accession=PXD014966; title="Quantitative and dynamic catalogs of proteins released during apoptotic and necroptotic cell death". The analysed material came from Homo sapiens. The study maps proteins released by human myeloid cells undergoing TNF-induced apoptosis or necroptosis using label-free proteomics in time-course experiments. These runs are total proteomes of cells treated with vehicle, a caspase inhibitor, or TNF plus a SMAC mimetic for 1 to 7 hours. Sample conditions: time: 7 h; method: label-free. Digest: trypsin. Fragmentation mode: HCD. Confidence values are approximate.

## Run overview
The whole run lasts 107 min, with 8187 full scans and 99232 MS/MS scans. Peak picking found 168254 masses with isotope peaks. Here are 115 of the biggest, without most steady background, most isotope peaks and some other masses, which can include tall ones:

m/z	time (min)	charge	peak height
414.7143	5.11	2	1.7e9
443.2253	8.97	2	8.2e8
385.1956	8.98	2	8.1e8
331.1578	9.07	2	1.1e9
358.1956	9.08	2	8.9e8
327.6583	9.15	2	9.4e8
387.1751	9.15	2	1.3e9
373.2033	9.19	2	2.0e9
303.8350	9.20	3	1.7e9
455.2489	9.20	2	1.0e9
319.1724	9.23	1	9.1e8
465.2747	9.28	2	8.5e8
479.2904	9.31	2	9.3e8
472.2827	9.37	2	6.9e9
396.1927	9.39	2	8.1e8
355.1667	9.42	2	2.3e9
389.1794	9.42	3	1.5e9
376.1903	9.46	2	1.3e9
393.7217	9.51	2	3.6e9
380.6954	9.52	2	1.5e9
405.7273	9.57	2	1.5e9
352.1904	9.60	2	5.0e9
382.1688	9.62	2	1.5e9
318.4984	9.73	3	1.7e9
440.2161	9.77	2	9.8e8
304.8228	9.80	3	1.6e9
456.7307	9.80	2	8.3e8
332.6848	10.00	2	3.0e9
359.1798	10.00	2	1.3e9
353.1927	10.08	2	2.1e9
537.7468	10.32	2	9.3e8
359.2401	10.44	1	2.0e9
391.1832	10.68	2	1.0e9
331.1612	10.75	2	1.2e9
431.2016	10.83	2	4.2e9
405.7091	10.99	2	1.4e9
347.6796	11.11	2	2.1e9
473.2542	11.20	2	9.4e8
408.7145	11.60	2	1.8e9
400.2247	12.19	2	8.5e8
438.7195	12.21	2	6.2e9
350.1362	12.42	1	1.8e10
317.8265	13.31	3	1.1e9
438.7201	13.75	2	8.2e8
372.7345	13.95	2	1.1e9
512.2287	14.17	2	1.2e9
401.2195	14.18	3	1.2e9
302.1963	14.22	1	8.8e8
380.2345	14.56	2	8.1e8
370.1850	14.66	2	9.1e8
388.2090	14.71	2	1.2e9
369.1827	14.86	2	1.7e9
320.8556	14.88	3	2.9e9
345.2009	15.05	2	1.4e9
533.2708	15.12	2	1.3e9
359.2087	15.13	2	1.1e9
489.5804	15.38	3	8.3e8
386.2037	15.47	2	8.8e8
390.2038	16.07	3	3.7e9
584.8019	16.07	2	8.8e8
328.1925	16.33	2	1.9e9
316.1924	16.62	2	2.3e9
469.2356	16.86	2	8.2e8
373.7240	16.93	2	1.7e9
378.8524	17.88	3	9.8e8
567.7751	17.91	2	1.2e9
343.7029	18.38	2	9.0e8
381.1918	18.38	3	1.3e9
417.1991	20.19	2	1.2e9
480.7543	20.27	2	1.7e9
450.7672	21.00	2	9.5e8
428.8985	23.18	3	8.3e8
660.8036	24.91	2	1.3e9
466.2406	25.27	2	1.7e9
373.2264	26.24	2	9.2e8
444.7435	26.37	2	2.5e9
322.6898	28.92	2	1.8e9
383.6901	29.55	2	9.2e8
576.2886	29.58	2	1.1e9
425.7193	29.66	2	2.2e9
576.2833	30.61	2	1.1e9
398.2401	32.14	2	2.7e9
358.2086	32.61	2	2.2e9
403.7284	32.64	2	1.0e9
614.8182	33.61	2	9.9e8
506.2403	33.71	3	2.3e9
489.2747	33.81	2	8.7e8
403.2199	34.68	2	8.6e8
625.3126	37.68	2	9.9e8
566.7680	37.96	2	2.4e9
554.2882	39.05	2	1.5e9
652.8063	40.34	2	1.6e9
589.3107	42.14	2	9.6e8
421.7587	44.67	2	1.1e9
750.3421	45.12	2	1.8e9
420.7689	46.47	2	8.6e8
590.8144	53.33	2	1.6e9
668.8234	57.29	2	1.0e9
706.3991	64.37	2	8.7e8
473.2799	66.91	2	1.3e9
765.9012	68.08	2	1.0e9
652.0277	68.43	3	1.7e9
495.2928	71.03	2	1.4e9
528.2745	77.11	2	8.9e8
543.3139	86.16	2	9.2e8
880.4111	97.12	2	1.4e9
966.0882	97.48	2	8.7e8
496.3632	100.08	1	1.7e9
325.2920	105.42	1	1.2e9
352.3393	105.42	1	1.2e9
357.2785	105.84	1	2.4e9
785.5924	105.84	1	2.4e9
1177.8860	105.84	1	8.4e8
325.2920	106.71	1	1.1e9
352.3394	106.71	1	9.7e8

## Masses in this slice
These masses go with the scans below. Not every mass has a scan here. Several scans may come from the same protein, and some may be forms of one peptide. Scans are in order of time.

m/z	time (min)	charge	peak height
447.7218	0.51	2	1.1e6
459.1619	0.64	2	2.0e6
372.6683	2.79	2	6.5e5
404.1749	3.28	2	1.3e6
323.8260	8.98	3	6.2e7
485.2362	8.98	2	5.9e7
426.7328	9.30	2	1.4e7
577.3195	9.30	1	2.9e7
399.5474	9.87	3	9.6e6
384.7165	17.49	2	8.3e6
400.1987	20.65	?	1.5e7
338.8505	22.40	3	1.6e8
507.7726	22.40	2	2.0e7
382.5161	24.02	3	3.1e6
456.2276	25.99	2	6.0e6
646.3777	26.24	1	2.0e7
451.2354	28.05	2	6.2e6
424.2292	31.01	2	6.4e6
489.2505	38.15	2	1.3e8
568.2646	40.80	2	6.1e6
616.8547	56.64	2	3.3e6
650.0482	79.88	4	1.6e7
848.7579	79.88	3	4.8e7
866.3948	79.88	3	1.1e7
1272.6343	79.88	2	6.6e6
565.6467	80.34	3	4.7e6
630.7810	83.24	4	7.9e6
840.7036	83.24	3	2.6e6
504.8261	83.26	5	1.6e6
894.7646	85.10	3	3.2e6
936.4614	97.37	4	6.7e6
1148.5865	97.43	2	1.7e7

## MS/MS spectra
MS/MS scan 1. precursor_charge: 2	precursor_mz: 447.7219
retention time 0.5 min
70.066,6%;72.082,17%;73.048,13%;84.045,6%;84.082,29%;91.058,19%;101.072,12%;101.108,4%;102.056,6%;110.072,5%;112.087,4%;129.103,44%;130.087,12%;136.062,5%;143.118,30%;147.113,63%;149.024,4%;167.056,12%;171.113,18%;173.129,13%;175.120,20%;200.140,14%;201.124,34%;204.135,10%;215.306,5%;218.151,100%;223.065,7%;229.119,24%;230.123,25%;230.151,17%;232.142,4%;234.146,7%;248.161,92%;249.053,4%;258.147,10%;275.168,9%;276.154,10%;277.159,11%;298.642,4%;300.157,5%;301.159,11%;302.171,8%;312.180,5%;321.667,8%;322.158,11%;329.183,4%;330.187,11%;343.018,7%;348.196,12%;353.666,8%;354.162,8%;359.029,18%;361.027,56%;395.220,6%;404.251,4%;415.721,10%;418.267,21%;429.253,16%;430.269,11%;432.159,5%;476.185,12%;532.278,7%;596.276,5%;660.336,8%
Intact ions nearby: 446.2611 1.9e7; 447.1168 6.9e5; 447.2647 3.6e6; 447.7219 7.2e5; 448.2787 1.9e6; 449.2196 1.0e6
Interpretation: unidentified

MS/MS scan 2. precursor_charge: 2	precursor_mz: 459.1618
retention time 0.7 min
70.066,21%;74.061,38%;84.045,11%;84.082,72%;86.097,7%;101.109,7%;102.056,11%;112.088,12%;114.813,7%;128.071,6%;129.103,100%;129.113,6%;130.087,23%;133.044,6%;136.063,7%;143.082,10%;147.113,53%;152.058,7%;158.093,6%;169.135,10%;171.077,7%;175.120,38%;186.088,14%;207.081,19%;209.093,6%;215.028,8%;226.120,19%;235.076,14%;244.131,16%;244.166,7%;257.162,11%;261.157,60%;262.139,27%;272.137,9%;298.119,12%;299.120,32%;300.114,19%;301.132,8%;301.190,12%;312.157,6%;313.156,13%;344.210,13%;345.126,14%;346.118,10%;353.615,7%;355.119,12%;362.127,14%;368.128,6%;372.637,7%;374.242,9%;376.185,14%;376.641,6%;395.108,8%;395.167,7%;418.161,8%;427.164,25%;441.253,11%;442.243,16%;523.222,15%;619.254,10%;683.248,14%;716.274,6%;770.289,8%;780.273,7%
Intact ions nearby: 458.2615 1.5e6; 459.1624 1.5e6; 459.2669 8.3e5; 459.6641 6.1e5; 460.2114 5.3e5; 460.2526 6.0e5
Interpretation: M[Oxidation]SC[Carbamidomethyl]M[Oxidation]DNK (prob. 99%)
Protein: Filamin-A (FLNA, P21333)
Interpreted peaks:
y1	147.113
y2	261.157
y3	376.185
y4	523.222
y5	683.248
y6	770.289
b2	235.076
b3	395.108
y1-H2O	129.103
y1-NH3	130.087
y2-NH3	244.131
y5-CH4SO	619.254
y6-H2O 2+	376.641
b2-CH4SO	171.077
a2	207.081
parent-CH4SO 2+	427.164
K-NH3 immonium	84.082
K immonium	101.109
C(cam) immonium	133.044

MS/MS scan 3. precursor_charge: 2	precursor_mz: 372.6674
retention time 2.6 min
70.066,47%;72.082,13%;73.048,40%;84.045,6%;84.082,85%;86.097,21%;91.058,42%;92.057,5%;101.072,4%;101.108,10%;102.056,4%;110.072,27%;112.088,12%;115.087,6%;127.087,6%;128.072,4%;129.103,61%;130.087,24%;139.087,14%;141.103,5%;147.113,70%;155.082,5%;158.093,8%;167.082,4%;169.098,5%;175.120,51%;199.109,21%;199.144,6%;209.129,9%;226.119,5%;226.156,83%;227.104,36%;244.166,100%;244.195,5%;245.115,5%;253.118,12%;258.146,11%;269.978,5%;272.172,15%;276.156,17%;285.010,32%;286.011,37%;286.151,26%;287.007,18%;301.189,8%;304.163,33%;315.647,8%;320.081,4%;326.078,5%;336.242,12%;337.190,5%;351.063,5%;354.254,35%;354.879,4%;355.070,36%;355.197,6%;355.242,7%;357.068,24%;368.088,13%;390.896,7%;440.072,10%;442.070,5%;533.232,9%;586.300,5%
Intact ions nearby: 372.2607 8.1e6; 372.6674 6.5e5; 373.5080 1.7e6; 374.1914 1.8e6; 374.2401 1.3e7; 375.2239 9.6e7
Interpretation: no reliable match

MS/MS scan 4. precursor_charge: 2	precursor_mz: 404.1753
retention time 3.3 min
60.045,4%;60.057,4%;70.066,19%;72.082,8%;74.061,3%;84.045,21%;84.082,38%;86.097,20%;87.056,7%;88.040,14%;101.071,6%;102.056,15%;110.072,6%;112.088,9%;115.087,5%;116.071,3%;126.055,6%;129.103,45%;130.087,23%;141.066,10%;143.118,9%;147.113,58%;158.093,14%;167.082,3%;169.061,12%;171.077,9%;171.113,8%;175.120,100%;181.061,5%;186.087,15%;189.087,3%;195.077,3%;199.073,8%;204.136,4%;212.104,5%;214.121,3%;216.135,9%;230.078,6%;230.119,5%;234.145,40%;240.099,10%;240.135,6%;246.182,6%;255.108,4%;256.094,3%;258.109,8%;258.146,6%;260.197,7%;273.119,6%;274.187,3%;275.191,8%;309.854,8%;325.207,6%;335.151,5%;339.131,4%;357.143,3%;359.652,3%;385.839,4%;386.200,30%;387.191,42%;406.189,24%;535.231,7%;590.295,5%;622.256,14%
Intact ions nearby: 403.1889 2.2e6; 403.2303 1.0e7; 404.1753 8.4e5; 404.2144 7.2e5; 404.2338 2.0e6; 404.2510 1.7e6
Interpretation: ANSEAC[Carbamidomethyl]R (prob. 95%)
Protein: Bone marrow stromal antigen 2 (BST2, Q10589)
Interpreted peaks:
y1	175.120
y2	335.151
y3	406.189
y4	535.231
y5	622.256
b2	186.087
b3	273.119
y6-H2O 2+	359.652
b2-NH3	169.061
b3-H2O	255.108
b3-NH3	256.094
a2	158.093
S immonium	60.045
E-H2O immonium	84.045
N immonium	87.056
E immonium	102.056
R-NH3 immonium	112.088

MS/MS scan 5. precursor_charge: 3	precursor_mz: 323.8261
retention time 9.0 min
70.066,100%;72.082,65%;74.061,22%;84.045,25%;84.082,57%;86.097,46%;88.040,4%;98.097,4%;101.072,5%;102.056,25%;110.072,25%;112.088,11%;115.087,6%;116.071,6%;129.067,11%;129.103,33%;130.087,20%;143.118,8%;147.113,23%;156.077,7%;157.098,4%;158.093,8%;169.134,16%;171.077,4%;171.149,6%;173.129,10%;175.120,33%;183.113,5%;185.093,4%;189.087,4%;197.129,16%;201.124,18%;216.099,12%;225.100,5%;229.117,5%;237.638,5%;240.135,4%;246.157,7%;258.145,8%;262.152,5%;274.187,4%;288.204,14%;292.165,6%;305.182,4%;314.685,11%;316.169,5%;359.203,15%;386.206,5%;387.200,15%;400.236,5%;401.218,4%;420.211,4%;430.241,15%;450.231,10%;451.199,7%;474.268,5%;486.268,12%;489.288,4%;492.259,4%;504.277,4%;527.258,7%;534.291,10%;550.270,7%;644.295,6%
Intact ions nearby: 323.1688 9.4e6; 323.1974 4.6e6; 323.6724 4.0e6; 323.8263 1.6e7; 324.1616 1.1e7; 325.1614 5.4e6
Interpretation: VEPSHDASK (prob. 99%)
Protein: Filamin-A (FLNA, P21333)
Interpreted peaks:
y1	147.113
y1 2+	74.061
y3	305.182
y4	420.211
y6	644.295
b2	229.117
b5	550.270
y1-H2O	129.103
y1-NH3	130.087
a2	201.124
int. EPSH	451.199
P immonium	70.066
V immonium	72.082
E-H2O immonium	84.045
K-NH3 immonium	84.082
D immonium	88.040
E immonium	102.056
H immonium	110.072

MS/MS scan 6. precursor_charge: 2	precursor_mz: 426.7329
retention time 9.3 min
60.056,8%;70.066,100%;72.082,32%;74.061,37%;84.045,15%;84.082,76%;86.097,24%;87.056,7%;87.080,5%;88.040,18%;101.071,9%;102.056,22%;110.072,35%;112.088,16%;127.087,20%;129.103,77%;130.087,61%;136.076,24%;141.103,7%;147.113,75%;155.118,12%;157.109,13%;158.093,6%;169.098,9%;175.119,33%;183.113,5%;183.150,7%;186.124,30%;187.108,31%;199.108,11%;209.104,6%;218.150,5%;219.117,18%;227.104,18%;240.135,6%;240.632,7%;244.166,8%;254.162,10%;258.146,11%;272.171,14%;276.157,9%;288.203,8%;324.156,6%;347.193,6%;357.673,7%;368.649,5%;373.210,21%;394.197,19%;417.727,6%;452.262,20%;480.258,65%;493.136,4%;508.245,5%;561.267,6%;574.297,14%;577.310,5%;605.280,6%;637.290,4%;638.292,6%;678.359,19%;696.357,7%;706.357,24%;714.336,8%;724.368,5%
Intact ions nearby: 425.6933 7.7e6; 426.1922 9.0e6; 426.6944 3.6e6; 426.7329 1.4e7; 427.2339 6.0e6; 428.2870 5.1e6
Interpretation: RPPEPEK (prob. 99%)
Protein: Formin-like protein 1 (FMNL1, O95466)
Interpreted peaks:
y1	147.113
y2	276.157
y3	373.210
y6	696.357
b2	254.162
b4	480.258
b4 2+	240.632
b5	577.310
b6	706.357
y1-H2O	129.103
y1-NH3	130.087
y2-H2O	258.146
a4	452.262
a6	678.359
parent-H2O 2+	417.727
int. PPE	324.156
P immonium	70.066
E-H2O immonium	84.045
K-NH3 immonium	84.082
E immonium	102.056
R-NH3 immonium	112.088

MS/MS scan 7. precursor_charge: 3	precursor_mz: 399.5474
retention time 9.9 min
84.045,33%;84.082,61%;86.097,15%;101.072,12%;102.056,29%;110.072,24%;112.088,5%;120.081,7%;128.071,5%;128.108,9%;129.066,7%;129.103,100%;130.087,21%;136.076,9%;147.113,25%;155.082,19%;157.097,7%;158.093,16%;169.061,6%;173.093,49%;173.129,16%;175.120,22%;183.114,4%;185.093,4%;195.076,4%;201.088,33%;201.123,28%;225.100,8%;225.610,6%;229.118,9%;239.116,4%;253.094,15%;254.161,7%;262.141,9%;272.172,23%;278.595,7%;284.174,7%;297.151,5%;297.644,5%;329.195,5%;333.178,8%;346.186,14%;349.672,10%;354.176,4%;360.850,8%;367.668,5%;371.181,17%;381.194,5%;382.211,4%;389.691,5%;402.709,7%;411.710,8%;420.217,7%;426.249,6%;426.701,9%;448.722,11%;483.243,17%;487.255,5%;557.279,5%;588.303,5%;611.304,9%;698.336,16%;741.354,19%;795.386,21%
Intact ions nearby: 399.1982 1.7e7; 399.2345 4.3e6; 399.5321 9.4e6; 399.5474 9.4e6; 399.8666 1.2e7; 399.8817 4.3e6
Interpretation: VKVEPSHDASK (prob. 90%)
Protein: Filamin-A (FLNA, P21333)
Interpreted peaks:
y1	147.113
y7	741.354
y7 2+	371.181
y1-H2O	129.103
y1-NH3	130.087
y8-H2O 2+	426.701
E-H2O immonium	84.045
K-NH3 immonium	84.082
E immonium	102.056
H immonium	110.072

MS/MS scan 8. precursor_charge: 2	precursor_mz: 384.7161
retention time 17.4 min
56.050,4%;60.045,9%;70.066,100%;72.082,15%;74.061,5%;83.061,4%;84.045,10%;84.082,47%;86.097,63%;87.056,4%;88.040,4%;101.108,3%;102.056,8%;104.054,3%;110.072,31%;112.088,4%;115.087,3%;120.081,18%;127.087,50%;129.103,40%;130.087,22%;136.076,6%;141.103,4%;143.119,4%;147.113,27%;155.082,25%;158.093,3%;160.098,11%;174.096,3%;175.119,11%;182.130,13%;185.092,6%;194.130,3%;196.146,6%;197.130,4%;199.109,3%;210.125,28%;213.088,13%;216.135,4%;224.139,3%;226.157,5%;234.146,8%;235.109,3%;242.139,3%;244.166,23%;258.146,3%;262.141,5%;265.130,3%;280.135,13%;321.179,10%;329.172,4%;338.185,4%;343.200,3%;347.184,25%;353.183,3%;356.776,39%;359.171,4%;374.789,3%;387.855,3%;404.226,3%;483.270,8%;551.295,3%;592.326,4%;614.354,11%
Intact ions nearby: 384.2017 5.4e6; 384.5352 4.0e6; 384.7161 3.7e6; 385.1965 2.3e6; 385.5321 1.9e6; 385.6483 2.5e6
Interpretation: GPPSSVPK (prob. 80%)
Protein: Formin-like protein 1 (FMNL1, O95466), if the peptide is right
Interpreted peaks:
y1	147.113
y2	244.166
y6	614.354
b2	155.082
y1-H2O	129.103
y1-NH3	130.087
y2-H2O	226.157
a2	127.087
a3	224.139
S immonium	60.045
P immonium	70.066
V immonium	72.082
K-NH3 immonium	84.082
K immonium	101.108

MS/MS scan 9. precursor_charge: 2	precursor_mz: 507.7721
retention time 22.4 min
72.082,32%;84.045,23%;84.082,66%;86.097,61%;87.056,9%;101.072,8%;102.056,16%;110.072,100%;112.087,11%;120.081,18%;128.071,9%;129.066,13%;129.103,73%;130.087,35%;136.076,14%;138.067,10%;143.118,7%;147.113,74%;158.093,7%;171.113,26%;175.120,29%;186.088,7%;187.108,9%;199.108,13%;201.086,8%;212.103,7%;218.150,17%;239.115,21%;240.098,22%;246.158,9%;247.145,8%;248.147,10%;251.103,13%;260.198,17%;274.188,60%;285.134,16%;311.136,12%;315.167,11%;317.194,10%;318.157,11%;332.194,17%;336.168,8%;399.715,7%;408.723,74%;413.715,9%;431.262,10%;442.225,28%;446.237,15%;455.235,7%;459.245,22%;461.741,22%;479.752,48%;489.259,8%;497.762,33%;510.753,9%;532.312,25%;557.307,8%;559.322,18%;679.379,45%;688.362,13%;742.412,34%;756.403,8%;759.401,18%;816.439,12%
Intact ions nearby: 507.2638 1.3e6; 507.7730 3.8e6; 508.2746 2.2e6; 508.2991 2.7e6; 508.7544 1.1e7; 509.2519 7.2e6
Interpretation: PTHFTVNAK (prob. 99%)
Protein: Filamin-A (FLNA, P21333)
Interpreted peaks:
y1	147.113
y2	218.150
y3	332.194
y4	431.262
y5	532.312
y6	679.379
y7	816.439
y7 2+	408.723
y8 2+	459.245
b2	199.108
b3	336.168
y1-H2O	129.103
y1-NH3	130.087
y3-NH3	315.167
y7-H2O 2+	399.715
b3-H2O	318.157
a2	171.113
V immonium	72.082
K-NH3 immonium	84.082
N immonium	87.056
H immonium	110.072
F immonium	120.081

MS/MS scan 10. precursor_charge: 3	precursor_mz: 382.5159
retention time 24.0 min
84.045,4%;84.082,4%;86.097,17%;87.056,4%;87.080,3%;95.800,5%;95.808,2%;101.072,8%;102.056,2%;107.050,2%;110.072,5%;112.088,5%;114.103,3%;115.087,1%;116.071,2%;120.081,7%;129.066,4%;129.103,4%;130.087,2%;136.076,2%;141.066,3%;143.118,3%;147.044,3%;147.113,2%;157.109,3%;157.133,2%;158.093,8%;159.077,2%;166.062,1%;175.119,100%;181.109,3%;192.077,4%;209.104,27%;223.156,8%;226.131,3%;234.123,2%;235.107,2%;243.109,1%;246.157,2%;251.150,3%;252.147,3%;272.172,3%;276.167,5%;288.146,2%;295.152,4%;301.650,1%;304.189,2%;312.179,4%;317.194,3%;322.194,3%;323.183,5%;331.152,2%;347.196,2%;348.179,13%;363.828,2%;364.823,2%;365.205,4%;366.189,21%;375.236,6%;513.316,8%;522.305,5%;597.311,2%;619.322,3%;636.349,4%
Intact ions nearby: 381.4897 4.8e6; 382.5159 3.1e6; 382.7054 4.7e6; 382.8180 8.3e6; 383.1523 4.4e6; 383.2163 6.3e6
Interpretation: ADFSQADVHR (prob. 90%)
Protein: Transcription factor RelB (RELB, Q01201)
Interpreted peaks:
y1	175.119
y2	312.179
y5	597.311
y1-H2O	157.109
y1-NH3	158.093
y2-NH3	295.152
a2	159.077
Q-NH3 immonium	84.045
Q immonium	101.072
H immonium	110.072
R-NH3 immonium	112.088
F immonium	120.081

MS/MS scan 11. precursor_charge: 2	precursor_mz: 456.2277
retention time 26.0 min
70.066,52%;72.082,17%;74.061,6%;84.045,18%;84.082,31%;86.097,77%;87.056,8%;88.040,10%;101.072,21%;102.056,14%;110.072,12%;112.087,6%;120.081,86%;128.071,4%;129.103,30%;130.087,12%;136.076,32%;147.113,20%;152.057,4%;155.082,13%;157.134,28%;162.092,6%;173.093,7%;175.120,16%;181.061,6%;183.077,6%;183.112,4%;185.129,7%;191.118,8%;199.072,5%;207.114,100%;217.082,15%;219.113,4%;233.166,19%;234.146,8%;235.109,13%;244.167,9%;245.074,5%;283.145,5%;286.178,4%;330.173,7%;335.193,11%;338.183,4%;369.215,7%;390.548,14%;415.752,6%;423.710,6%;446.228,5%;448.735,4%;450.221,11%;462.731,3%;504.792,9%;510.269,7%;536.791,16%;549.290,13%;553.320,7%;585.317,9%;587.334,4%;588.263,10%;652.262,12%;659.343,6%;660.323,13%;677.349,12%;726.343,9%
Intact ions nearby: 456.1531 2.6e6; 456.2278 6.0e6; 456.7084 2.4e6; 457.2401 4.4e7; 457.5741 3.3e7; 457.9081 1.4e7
Interpretation: SFQVDTSK (prob. 99%)
Protein: Filamin-A (FLNA, P21333)
Interpreted peaks:
y1	147.113
y2	234.146
y3	335.193
y4	450.221
y5	549.290
y6	677.349
b2	235.109
y1-H2O	129.103
y1-NH3	130.087
y6-H2O	659.343
y6-NH3	660.323
y6-H2O 2+	330.173
a2	207.114
V immonium	72.082
T immonium	74.061
Q-NH3 immonium	84.045
K-NH3 immonium	84.082
D immonium	88.040
Q immonium	101.072
F immonium	120.081

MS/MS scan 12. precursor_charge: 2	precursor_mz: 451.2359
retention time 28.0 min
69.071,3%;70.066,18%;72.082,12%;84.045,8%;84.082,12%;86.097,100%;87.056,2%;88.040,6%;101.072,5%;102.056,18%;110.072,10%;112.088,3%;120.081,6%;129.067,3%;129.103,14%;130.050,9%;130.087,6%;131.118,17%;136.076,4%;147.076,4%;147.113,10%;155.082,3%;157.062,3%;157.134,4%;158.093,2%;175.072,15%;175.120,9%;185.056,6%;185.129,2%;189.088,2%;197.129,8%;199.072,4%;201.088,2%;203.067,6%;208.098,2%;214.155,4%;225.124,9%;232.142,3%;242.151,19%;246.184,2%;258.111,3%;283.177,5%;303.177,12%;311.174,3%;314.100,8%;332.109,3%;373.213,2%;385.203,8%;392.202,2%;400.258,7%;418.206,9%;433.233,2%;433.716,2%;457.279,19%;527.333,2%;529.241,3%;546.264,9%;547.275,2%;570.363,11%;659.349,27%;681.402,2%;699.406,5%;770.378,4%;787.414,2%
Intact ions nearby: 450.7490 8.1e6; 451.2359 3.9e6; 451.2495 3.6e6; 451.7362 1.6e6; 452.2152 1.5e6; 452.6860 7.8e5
Interpretation: DSELGPGVK (prob. 99%)
Protein: Formin-like protein 1 (FMNL1, O95466)
Interpreted peaks:
y1	147.113
y2	246.184
y4	400.258
y5	457.279
y6	570.363
y7	699.406
b2	203.067
b3	332.109
y1-H2O	129.103
y1-NH3	130.087
y7-H2O	681.402
b2-H2O	185.056
b3-H2O	314.100
a1	88.040
a2	175.072
int. GP	155.082
int. GPGV	311.174
P immonium	70.066
V immonium	72.082
E-H2O immonium	84.045
K-NH3 immonium	84.082
L/I immonium	86.097
E immonium	102.056
Looks chimeric with: IQLQDAGR [z=2] - y1 175.120, y2 232.142, b2 242.151, y3 303.177, y4 418.206, y5 546.264, y6 659.349

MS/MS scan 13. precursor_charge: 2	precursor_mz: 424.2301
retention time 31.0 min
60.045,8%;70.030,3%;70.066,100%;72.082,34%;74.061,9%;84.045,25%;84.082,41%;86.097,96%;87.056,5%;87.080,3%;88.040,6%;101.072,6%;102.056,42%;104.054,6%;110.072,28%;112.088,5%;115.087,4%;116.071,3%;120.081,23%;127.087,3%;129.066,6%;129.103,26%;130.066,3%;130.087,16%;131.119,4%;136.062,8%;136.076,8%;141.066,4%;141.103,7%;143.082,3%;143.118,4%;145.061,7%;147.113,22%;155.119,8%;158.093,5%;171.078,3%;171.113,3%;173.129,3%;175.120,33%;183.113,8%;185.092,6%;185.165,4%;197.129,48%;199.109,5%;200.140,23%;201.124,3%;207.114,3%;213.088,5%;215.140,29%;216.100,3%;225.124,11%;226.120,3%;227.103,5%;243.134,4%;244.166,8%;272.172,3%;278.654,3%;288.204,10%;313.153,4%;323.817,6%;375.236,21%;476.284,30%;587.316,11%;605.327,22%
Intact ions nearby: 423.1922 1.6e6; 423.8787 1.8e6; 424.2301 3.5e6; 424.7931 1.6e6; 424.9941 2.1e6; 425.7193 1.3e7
Interpretation: ELETSLR (prob. 98%)
Protein: Formin-like protein 1 (FMNL1, O95466)
Interpreted peaks:
y1	175.120
y2	288.204
y3	375.236
y4	476.284
y5	605.327
b2	243.134
y1-NH3	158.093
y5-H2O	587.316
b2-H2O	225.124
a1	102.056
a2	215.140
S immonium	60.045
T immonium	74.061
E-H2O immonium	84.045
L/I immonium	86.097
R-NH3 immonium	112.088

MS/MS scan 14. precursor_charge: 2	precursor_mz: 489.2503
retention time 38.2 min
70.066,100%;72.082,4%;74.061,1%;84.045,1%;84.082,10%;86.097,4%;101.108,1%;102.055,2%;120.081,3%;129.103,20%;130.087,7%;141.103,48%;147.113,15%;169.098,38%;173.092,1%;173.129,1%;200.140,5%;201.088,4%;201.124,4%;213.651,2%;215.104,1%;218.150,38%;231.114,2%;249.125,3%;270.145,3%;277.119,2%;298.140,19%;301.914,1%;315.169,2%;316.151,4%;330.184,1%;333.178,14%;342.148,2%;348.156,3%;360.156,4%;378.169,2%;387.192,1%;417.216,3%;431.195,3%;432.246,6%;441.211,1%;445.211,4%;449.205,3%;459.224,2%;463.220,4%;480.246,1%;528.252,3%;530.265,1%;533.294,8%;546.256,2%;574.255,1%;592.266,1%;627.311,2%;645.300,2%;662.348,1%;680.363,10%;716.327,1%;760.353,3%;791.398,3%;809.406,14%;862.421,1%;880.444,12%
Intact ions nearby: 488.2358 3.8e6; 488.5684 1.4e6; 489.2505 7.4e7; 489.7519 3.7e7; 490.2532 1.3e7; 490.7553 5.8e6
Interpretation: PAEFTVDAK (prob. 99%)
Protein: Filamin-A (FLNA, P21333)
Interpreted peaks:
y1	147.113
y2	218.150
y3	333.178
y4	432.246
y5	533.294
y6	680.363
y7	809.406
y8	880.444
b2	169.098
b3	298.140
b4	445.211
b5	546.256
b7	760.353
y1-H2O	129.103
y1-NH3	130.087
y2-H2O	200.140
y2-NH3	201.124
y3-H2O	315.169
y3-NH3	316.151
y6-H2O	662.348
y7-H2O	791.398
b5-H2O	528.252
b6-H2O	627.311
a2	141.103
a3	270.145
a4	417.216
parent-H2O 2+	480.246
int. AE-CO	173.092
int. AE	201.088
int. VD	215.104
int. FT-H2O	231.114
int. FT	249.125
int. EF	277.119
int. AEF	348.156
int. EFT-H2O	360.156
int. EFT	378.169
int. AEFT	449.205
int. FTVD	463.220
P immonium	70.066
V immonium	72.082
T immonium	74.061
E-H2O immonium	84.045
K-NH3 immonium	84.082
K immonium	101.108
E immonium	102.055
F immonium	120.081

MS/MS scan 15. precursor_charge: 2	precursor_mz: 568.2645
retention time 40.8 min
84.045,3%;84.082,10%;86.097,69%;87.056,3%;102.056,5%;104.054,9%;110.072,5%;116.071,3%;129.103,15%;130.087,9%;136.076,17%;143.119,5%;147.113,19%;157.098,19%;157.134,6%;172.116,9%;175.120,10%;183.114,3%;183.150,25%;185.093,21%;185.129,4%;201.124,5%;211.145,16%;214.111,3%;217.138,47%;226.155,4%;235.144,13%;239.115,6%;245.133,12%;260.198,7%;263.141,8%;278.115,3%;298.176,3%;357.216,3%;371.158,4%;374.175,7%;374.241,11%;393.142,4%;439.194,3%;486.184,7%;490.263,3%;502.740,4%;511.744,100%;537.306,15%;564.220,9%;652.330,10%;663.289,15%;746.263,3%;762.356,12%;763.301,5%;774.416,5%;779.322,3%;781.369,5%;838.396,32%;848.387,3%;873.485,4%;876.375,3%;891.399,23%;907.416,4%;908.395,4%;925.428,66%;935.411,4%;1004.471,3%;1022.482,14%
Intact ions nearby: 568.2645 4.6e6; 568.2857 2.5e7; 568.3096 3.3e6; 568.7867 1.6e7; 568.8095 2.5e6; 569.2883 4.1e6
Interpretation: MIEVVC[Carbamidomethyl]NDR (prob. 99%)
Protein: Ubiquitin-like protein 5 (UBL5, Q9BZL1)
Interpreted peaks:
y1	175.120
y4	564.220
y5	663.289
y6	762.356
y7	891.399
y8 2+	502.740
b2	245.133
b3	374.175
a2	217.138
E-H2O immonium	84.045
L/I immonium	86.097
N immonium	87.056
E immonium	102.056
M immonium	104.054

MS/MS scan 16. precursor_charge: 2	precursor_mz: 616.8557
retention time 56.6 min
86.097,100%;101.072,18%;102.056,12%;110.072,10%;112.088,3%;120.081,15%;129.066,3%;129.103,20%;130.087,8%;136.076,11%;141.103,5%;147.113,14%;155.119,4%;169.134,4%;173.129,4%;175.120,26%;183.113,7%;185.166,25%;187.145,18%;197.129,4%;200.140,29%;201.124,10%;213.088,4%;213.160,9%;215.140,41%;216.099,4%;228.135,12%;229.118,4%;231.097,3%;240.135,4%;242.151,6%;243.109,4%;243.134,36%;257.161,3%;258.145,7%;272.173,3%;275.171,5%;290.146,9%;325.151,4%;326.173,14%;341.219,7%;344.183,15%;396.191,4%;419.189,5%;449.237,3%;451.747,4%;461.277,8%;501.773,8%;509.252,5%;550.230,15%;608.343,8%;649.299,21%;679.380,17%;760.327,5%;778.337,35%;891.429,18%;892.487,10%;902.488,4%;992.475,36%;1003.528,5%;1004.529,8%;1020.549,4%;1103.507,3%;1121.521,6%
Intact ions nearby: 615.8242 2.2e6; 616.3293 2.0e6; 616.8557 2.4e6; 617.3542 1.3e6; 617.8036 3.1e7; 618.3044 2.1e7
Interpretation: VLQNVAFSVQK (prob. 99%)
Protein: Bcl-2-related protein A1 (BCL2A1, Q16548)
Interpreted peaks:
y1	147.113
y2	275.171
y4	461.277
y5	608.343
y6	679.380
y8	892.487
y9	1020.549
b2	213.160
b3	341.219
y1-H2O	129.103
y1-NH3	130.087
y2-H2O	257.161
y2-NH3	258.145
y9-NH3	1003.528
y9-H2O 2+	501.773
a2	185.166
L/I immonium	86.097
Q immonium	101.072
F immonium	120.081

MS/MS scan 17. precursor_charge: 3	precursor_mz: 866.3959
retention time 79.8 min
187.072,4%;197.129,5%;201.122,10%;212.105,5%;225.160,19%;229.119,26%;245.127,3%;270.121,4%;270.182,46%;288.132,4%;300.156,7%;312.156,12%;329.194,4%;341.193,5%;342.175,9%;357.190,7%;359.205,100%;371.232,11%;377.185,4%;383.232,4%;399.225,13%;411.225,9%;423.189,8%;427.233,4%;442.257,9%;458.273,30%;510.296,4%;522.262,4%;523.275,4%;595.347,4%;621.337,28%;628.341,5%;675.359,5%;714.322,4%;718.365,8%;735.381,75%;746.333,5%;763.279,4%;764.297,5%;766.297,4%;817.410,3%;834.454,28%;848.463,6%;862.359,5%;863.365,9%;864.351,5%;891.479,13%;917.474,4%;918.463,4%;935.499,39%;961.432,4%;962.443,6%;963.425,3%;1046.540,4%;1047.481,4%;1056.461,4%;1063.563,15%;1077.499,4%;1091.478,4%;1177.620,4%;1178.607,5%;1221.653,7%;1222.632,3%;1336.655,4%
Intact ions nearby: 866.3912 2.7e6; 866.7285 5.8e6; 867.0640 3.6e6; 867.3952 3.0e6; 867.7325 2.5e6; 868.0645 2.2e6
Interpretation: GLVEPVDVVDNADGTQTVNYVPSR with an iron(III) ion in place of three protons (+52.911 Da) (unlocalised) (prob. 90%)
Protein: Filamin-A (FLNA, P21333)
Interpreted peaks:
y3	359.205
y4	458.273
y5	621.337
y6	735.381
y7	834.454
y8	935.499
y9	1063.563
y12	1336.655
b3	270.182
b4	399.225
b6	595.347
b7	763.279
b8	862.359
b9	961.432
y2-NH3	245.127
y3-H2O	341.193
y3-NH3	342.175
y8-NH3	918.463
y9-NH3	1046.540
y9-H2O 2+	523.275
y20-NH3 2+	1091.478
a4	371.232
int. AD	187.072
int. PV	197.129
int. TV	201.122
int. VE	229.119
int. VNY	377.185

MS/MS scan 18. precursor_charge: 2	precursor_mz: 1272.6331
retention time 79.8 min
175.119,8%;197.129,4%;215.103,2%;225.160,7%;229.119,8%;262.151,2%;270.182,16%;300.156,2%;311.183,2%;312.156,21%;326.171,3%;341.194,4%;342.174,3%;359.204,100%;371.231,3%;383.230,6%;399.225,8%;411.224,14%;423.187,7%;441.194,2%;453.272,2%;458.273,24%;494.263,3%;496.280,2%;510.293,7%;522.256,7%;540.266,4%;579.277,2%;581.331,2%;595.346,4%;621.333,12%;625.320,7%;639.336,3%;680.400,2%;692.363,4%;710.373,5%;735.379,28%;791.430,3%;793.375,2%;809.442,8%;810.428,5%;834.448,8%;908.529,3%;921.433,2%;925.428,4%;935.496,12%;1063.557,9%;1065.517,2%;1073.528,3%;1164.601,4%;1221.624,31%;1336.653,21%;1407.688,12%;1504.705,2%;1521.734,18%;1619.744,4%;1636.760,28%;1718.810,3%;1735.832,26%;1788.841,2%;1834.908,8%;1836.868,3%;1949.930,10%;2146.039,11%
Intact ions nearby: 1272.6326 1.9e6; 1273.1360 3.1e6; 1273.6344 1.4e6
Compared with scan 17, the neutral mass is about 52.91 Da lighter. The peaks in common include that scan's y3, y4, y5, y6, y7, y8, y9 and y12. Shifted by that mass: that scan's b7 to 710.373, b8 to 809.442.
Interpretation: GLVEPVDVVDNADGTQTVNYVPSR (prob. 99%)
Protein: Filamin-A (FLNA, P21333)
Interpreted peaks:
y1	175.119
y2	262.151
y3	359.204
y4	458.273
y5	621.333
y6	735.379
y7	834.448
y8	935.496
y9	1063.557
y10	1164.601
y11	1221.624
y12	1336.653
y13	1407.688
y14	1521.734
y15	1636.760
y16	1735.832
y17	1834.908
y18	1949.930
y20	2146.039
y20 2+	1073.528
b3	270.182
b4	399.225
b5	496.280
b6	595.346
b7	710.373
b8	809.442
y3-H2O	341.194
y3-NH3	342.174
y14-NH3	1504.705
y15-NH3	1619.744
y16-NH3	1718.810
b7-H2O	692.363
b8-H2O	791.430
a4	371.231
int. PV	197.129
int. VD	215.103
int. VE	229.119
int. PVD	312.156
int. VEP	326.171
int. PVDV	411.224
int. PVDVV	510.293
int. PVDVVD	625.320

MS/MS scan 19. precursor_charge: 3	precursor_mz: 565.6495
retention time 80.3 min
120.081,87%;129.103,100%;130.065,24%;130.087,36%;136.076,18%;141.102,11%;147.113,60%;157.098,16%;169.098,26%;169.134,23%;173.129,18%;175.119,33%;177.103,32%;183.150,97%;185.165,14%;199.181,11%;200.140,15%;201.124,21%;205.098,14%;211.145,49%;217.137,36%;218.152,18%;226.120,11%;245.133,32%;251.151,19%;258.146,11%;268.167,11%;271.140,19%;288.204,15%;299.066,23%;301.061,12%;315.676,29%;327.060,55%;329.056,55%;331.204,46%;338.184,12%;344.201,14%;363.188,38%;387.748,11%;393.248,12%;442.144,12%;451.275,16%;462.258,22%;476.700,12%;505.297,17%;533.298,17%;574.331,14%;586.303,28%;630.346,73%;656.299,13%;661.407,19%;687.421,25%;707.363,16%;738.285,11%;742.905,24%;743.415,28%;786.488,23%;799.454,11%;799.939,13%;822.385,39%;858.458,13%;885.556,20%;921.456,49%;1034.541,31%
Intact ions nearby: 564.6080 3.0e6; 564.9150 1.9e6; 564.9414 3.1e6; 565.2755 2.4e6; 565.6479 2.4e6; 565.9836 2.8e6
Interpretation: PLISLHLVDSDSSLAK (prob. 99%)
Protein: Metalloreductase STEAP3 (STEAP3, Q658P3)
Interpreted peaks:
y1	147.113
y2	218.152
y5	505.297
y7	707.363
y8	822.385
y9	921.456
y10	1034.541
y11 2+	586.303
y14 2+	742.905
y15 2+	799.454
y15 3+	533.298
b2	211.145
b6	661.407
b6 2+	331.204
b7 2+	387.748
y1-H2O	129.103
y1-NH3	130.087
y2-H2O	200.140
y2-NH3	201.124
b4-H2O	393.248
a2	183.150
int. SLH	338.184

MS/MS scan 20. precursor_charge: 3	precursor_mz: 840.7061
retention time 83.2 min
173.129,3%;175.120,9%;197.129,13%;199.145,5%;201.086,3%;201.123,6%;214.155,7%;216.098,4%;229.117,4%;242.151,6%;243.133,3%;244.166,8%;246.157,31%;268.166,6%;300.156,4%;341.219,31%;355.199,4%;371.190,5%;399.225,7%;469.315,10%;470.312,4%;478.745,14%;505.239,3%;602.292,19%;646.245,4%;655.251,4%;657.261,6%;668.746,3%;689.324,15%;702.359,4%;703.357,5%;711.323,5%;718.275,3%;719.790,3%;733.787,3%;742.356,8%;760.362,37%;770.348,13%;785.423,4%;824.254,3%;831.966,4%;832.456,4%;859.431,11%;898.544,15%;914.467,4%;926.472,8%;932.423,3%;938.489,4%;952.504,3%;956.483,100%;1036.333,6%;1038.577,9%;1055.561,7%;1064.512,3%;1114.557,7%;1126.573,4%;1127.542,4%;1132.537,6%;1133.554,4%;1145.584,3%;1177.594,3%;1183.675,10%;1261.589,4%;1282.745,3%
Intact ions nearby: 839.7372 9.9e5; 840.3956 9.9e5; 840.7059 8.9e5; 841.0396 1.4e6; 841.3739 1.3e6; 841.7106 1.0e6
Interpretation: FNEEHIPDSPFVVPVASPSGDAR + an iron(III) ion in place of three protons (+52.911 Da) (site open) (prob. 90%)
Protein: Filamin-A (FLNA, P21333)
Interpreted peaks:
y1	175.120
y2	246.157
y5	505.239
y6	602.292
y7	689.324
y8	760.362
y9	859.431
y10	956.483
y10 2+	478.745
y11	1055.561
y18 2+	932.423
b5	657.261
b6	770.348
y8-H2O	742.356
int. VP	197.129
int. VV	199.145
int. PVA	268.166
int. PVAS	355.199

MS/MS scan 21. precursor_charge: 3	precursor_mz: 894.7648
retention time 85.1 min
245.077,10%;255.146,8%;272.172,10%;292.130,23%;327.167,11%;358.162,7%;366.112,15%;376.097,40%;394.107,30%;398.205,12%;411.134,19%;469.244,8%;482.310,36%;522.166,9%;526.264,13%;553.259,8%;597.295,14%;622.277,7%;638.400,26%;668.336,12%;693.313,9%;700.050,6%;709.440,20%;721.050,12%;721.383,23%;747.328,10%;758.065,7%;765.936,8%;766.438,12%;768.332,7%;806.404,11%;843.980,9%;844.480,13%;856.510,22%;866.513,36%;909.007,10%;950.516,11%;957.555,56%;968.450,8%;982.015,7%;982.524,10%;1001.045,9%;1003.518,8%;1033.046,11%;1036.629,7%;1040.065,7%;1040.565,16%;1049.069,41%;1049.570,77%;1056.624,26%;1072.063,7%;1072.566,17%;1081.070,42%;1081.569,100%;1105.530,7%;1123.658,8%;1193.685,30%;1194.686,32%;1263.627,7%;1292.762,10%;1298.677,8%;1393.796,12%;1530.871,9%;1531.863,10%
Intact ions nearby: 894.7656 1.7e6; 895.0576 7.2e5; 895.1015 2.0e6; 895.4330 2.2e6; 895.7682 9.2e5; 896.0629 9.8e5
Interpretation: C[Pyro-carbamidomethyl]SYQPTM[Oxidation]EGVHTVHVTFAGVPIPR (prob. 70%)
Protein: Filamin-A (FLNA, P21333), if the peptide is right
Interpreted peaks:
y2	272.172
y4	482.310
y6	638.400
y7	709.440
y8	856.510
y9	957.555
y10	1056.624
y11	1193.685
y12	1292.762
y13	1393.796
y14	1530.871
y14 2+	765.936
y16 2+	843.980
y18 2+	982.015
y20 2+	1081.070
b3	394.107
b4	522.166
y2-NH3	255.146
y20-CH4SO 2+	1049.069
y20-H2O 2+	1072.063
y20-NH3 2+	1072.566
b3-H2O	376.097
a3	366.112
int. QPT	327.167
y14 2+ iso1	766.438
y16 2+ iso1	844.480
y18 2+ iso1	982.524
y20-CH4SO 2+ iso1	1049.570
y20 2+ iso1	1081.569
y11 iso1	1194.686
y14 iso1	1531.863

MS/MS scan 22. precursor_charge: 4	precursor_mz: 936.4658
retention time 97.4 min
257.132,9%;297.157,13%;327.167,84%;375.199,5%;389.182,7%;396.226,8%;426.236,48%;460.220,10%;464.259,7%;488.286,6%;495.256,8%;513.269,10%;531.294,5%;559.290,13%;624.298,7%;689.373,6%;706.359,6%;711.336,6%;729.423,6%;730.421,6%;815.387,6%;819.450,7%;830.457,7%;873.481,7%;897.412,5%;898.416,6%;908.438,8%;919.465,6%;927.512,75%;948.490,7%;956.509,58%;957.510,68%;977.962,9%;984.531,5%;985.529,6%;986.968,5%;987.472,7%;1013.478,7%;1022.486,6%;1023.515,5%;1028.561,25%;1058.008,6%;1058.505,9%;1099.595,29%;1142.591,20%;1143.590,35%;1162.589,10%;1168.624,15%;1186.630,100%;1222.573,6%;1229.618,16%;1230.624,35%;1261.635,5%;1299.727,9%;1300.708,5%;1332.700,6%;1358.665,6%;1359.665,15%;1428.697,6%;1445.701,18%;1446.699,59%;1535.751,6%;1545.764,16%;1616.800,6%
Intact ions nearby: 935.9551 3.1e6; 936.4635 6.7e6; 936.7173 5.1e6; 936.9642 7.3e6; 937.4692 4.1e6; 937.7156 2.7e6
Interpretation: YPQAVFLEVDVHQC[Carbamidomethyl]QGTAATNNISATPTFLFFR (prob. 99%)
Protein: Thioredoxin-like protein 1 (TXNL1, O43396)
Interpreted peaks:
y6	830.457
y7	927.512
y7 2+	464.259
y8	1028.561
y9	1099.595
y10	1186.630
y11	1299.727
b3	389.182
b4	460.220
b5	559.290
b6	706.359
b7	819.450
b8	948.490
b10	1162.589
b17 2+	986.968
b18 2+	1022.486
b19 2+	1058.008
b22 2+	1222.573
y10-H2O	1168.624
b17-H2O 2+	977.962
b18-H2O 2+	1013.478
a5	531.294
int. PQA	297.157
int. PQAV	396.226
b17 2+ iso1	987.472
b19 2+ iso1	1058.505

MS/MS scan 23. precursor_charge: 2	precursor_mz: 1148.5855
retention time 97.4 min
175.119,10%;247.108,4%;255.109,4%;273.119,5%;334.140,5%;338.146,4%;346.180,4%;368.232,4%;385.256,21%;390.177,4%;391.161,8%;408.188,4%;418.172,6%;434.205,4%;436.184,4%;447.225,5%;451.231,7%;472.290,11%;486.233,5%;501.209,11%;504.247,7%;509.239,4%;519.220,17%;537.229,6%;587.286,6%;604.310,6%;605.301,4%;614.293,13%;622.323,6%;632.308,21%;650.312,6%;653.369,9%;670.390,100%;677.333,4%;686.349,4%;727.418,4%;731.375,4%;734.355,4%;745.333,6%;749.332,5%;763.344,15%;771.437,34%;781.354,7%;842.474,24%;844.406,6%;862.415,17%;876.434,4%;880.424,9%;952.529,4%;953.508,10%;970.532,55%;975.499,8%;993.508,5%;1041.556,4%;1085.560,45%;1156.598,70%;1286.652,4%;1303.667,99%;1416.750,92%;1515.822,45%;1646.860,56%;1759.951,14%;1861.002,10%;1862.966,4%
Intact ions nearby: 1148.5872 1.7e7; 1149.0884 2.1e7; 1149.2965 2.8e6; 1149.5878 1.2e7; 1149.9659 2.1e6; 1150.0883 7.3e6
Interpretation: GAGSYTIMVLFADQATPTSPIR (prob. 99%)
Protein: Filamin-A (FLNA, P21333)
Interpreted peaks:
y1	175.119
y3	385.256
y4	472.290
y6	670.390
y7	771.437
y8	842.474
y9	970.532
y10	1085.560
y11	1156.598
y12	1303.667
y13	1416.750
y14	1515.822
y15	1646.860
y16	1759.951
y17	1861.002
b4	273.119
b5	436.184
b6	537.229
b7	650.312
b8	781.354
b9	880.424
b10	993.508
y3-NH3	368.232
y6-NH3	653.369
y9-H2O	952.529
y9-NH3	953.508
b4-H2O	255.109
b5-H2O	418.172
b6-H2O	519.220
b7-H2O	632.308
b8-H2O	763.344
b9-H2O	862.415
b10-H2O	975.499
a5	408.188
a6	509.239
a7	622.323
int. FAD	334.140
int. TIM	346.180
int. LFAD	447.225

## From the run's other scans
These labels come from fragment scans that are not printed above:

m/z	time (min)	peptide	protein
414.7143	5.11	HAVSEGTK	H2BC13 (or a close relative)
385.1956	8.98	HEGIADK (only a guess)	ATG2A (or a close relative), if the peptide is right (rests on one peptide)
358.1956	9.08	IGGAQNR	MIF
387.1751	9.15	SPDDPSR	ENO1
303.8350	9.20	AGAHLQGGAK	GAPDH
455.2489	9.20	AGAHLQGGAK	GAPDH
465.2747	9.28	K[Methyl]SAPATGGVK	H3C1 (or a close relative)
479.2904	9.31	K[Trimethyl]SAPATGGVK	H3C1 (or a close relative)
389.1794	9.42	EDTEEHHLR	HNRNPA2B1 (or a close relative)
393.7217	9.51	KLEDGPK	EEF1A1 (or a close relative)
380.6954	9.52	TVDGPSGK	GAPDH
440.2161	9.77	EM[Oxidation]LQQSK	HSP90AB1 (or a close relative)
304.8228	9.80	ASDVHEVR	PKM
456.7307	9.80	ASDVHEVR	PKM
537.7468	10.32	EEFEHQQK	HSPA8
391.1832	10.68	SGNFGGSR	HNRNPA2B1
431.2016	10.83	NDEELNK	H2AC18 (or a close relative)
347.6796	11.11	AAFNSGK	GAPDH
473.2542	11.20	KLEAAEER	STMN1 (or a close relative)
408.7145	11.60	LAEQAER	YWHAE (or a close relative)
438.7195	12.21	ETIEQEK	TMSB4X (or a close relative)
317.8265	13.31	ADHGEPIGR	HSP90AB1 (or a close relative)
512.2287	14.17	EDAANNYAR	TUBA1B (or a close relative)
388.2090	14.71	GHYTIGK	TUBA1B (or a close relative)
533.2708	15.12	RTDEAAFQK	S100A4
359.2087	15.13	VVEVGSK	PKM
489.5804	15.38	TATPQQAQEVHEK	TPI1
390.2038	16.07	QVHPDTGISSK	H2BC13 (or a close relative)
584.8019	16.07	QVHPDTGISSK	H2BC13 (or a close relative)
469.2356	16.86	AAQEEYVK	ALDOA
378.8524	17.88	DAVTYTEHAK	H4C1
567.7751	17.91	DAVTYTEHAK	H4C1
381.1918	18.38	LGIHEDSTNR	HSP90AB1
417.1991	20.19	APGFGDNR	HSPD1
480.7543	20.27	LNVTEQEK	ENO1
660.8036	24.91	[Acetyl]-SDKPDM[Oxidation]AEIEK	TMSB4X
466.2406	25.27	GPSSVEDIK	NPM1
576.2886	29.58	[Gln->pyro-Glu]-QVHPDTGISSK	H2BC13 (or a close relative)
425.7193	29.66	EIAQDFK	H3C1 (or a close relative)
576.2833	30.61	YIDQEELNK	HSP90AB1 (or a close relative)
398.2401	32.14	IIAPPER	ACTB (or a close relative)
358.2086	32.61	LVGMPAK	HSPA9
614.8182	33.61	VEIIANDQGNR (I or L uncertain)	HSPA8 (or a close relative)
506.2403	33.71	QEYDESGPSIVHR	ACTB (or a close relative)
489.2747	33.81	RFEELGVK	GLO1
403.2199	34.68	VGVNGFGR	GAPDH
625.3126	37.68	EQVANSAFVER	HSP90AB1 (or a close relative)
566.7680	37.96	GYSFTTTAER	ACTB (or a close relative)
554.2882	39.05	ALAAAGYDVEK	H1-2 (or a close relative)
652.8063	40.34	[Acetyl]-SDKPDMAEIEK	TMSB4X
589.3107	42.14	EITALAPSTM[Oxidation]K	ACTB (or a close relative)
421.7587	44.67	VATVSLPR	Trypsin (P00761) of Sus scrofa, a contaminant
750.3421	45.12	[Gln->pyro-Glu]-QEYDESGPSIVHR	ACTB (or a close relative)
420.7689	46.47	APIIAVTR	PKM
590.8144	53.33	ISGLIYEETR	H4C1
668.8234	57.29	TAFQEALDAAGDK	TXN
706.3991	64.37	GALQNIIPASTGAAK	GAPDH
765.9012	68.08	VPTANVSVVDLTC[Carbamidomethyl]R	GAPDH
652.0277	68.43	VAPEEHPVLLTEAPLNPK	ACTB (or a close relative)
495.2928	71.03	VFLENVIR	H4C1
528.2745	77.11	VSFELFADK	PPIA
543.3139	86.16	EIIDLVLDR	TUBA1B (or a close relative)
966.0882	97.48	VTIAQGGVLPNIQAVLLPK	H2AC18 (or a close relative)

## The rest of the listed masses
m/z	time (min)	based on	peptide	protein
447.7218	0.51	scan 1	unassigned	-
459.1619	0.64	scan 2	M[Oxidation]SC[Carbamidomethyl]M[Oxidation]DNK	FLNA
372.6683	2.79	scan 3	unassigned	-
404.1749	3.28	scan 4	ANSEAC[Carbamidomethyl]R	BST2
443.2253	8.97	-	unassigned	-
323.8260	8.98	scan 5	VEPSHDASK	FLNA
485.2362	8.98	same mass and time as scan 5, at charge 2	VEPSHDASK	FLNA
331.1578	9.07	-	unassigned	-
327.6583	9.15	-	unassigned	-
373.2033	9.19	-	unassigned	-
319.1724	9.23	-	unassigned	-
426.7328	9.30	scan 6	RPPEPEK	FMNL1
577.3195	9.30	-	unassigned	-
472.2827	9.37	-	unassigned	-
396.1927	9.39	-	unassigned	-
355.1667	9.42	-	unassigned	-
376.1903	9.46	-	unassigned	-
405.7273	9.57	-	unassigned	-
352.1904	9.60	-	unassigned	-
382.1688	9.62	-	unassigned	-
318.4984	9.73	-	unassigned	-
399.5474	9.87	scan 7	VKVEPSHDASK	FLNA
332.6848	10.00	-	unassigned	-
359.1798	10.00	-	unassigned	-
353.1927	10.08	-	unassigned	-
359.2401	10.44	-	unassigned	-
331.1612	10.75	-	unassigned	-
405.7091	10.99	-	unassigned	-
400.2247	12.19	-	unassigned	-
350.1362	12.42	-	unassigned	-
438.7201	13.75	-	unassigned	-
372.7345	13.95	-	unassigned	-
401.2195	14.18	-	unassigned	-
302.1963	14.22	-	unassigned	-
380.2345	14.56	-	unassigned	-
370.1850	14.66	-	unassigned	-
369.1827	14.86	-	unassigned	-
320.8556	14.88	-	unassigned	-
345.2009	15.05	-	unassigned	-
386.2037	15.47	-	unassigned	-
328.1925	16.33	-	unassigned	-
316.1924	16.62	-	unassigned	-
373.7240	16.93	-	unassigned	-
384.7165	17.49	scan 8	GPPSSVPK (uncertain)	FMNL1, if the peptide is right
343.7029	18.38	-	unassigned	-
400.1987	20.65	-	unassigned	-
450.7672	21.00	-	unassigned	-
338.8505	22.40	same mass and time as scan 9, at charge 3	PTHFTVNAK	FLNA
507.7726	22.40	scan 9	PTHFTVNAK	FLNA
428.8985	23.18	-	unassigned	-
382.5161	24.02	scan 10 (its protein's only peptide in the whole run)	ADFSQADVHR	RELB (rests on one peptide)
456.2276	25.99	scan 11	SFQVDTSK	FLNA
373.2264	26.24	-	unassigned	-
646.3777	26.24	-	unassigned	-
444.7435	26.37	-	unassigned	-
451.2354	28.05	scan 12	DSELGPGVK	FMNL1
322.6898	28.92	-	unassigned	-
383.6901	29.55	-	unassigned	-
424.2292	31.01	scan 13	ELETSLR	FMNL1
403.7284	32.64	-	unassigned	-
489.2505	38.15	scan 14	PAEFTVDAK	FLNA
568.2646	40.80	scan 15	MIEVVC[Carbamidomethyl]NDR	UBL5
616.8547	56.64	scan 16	VLQNVAFSVQK	BCL2A1
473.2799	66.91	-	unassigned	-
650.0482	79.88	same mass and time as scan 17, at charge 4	GLVEPVDVVDNADGTQTVNYVPSR and an iron(III) ion in place of three protons (+52.911 Da), position not fixed by the fragments	FLNA
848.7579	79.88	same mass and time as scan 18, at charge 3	GLVEPVDVVDNADGTQTVNYVPSR	FLNA
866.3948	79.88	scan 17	GLVEPVDVVDNADGTQTVNYVPSR + an iron(III) ion in place of three protons (+52.911 Da) (site open)	FLNA
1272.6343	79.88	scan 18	GLVEPVDVVDNADGTQTVNYVPSR	FLNA
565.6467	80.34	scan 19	PLISLHLVDSDSSLAK	STEAP3
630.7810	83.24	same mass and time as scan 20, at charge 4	FNEEHIPDSPFVVPVASPSGDAR + an iron(III) ion in place of three protons (+52.911 Da) (site open)	FLNA
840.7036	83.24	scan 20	FNEEHIPDSPFVVPVASPSGDAR, carrying an iron(III) ion in place of three protons (+52.911 Da) at an undetermined site	FLNA
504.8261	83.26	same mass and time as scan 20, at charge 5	FNEEHIPDSPFVVPVASPSGDAR, carrying an iron(III) ion in place of three protons (+52.911 Da) at an undetermined site	FLNA
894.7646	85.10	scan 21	C[Pyro-carbamidomethyl]SYQPTM[Oxidation]EGVHTVHVTFAGVPIPR (uncertain)	FLNA, if the peptide is right
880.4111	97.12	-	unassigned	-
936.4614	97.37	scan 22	YPQAVFLEVDVHQC[Carbamidomethyl]QGTAATNNISATPTFLFFR	TXNL1
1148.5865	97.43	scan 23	GAGSYTIMVLFADQATPTSPIR	FLNA
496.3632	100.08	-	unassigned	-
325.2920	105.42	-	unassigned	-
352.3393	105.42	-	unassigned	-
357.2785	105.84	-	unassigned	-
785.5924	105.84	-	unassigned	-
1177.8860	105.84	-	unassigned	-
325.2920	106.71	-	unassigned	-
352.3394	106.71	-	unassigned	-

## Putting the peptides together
- Scans 2, 5, 7, 9, 11, 14, 17, 18, 20 and 23: 9 peptides of Filamin-A (FLNA, P21333). These scans cover residues 692-700, 842-874, 892-900, 1400-1406, 1470-1477, 1492-1515 and 2311-2333 of its 2647 residues. Scan 21 may belong here too.
- Scans 6, 12 and 13: 3 peptides of Formin-like protein 1 (FMNL1, O95466). These scans cover residues 123-129, 458-464 and 623-631 of its 1100 residues. Scan 8 may belong here too.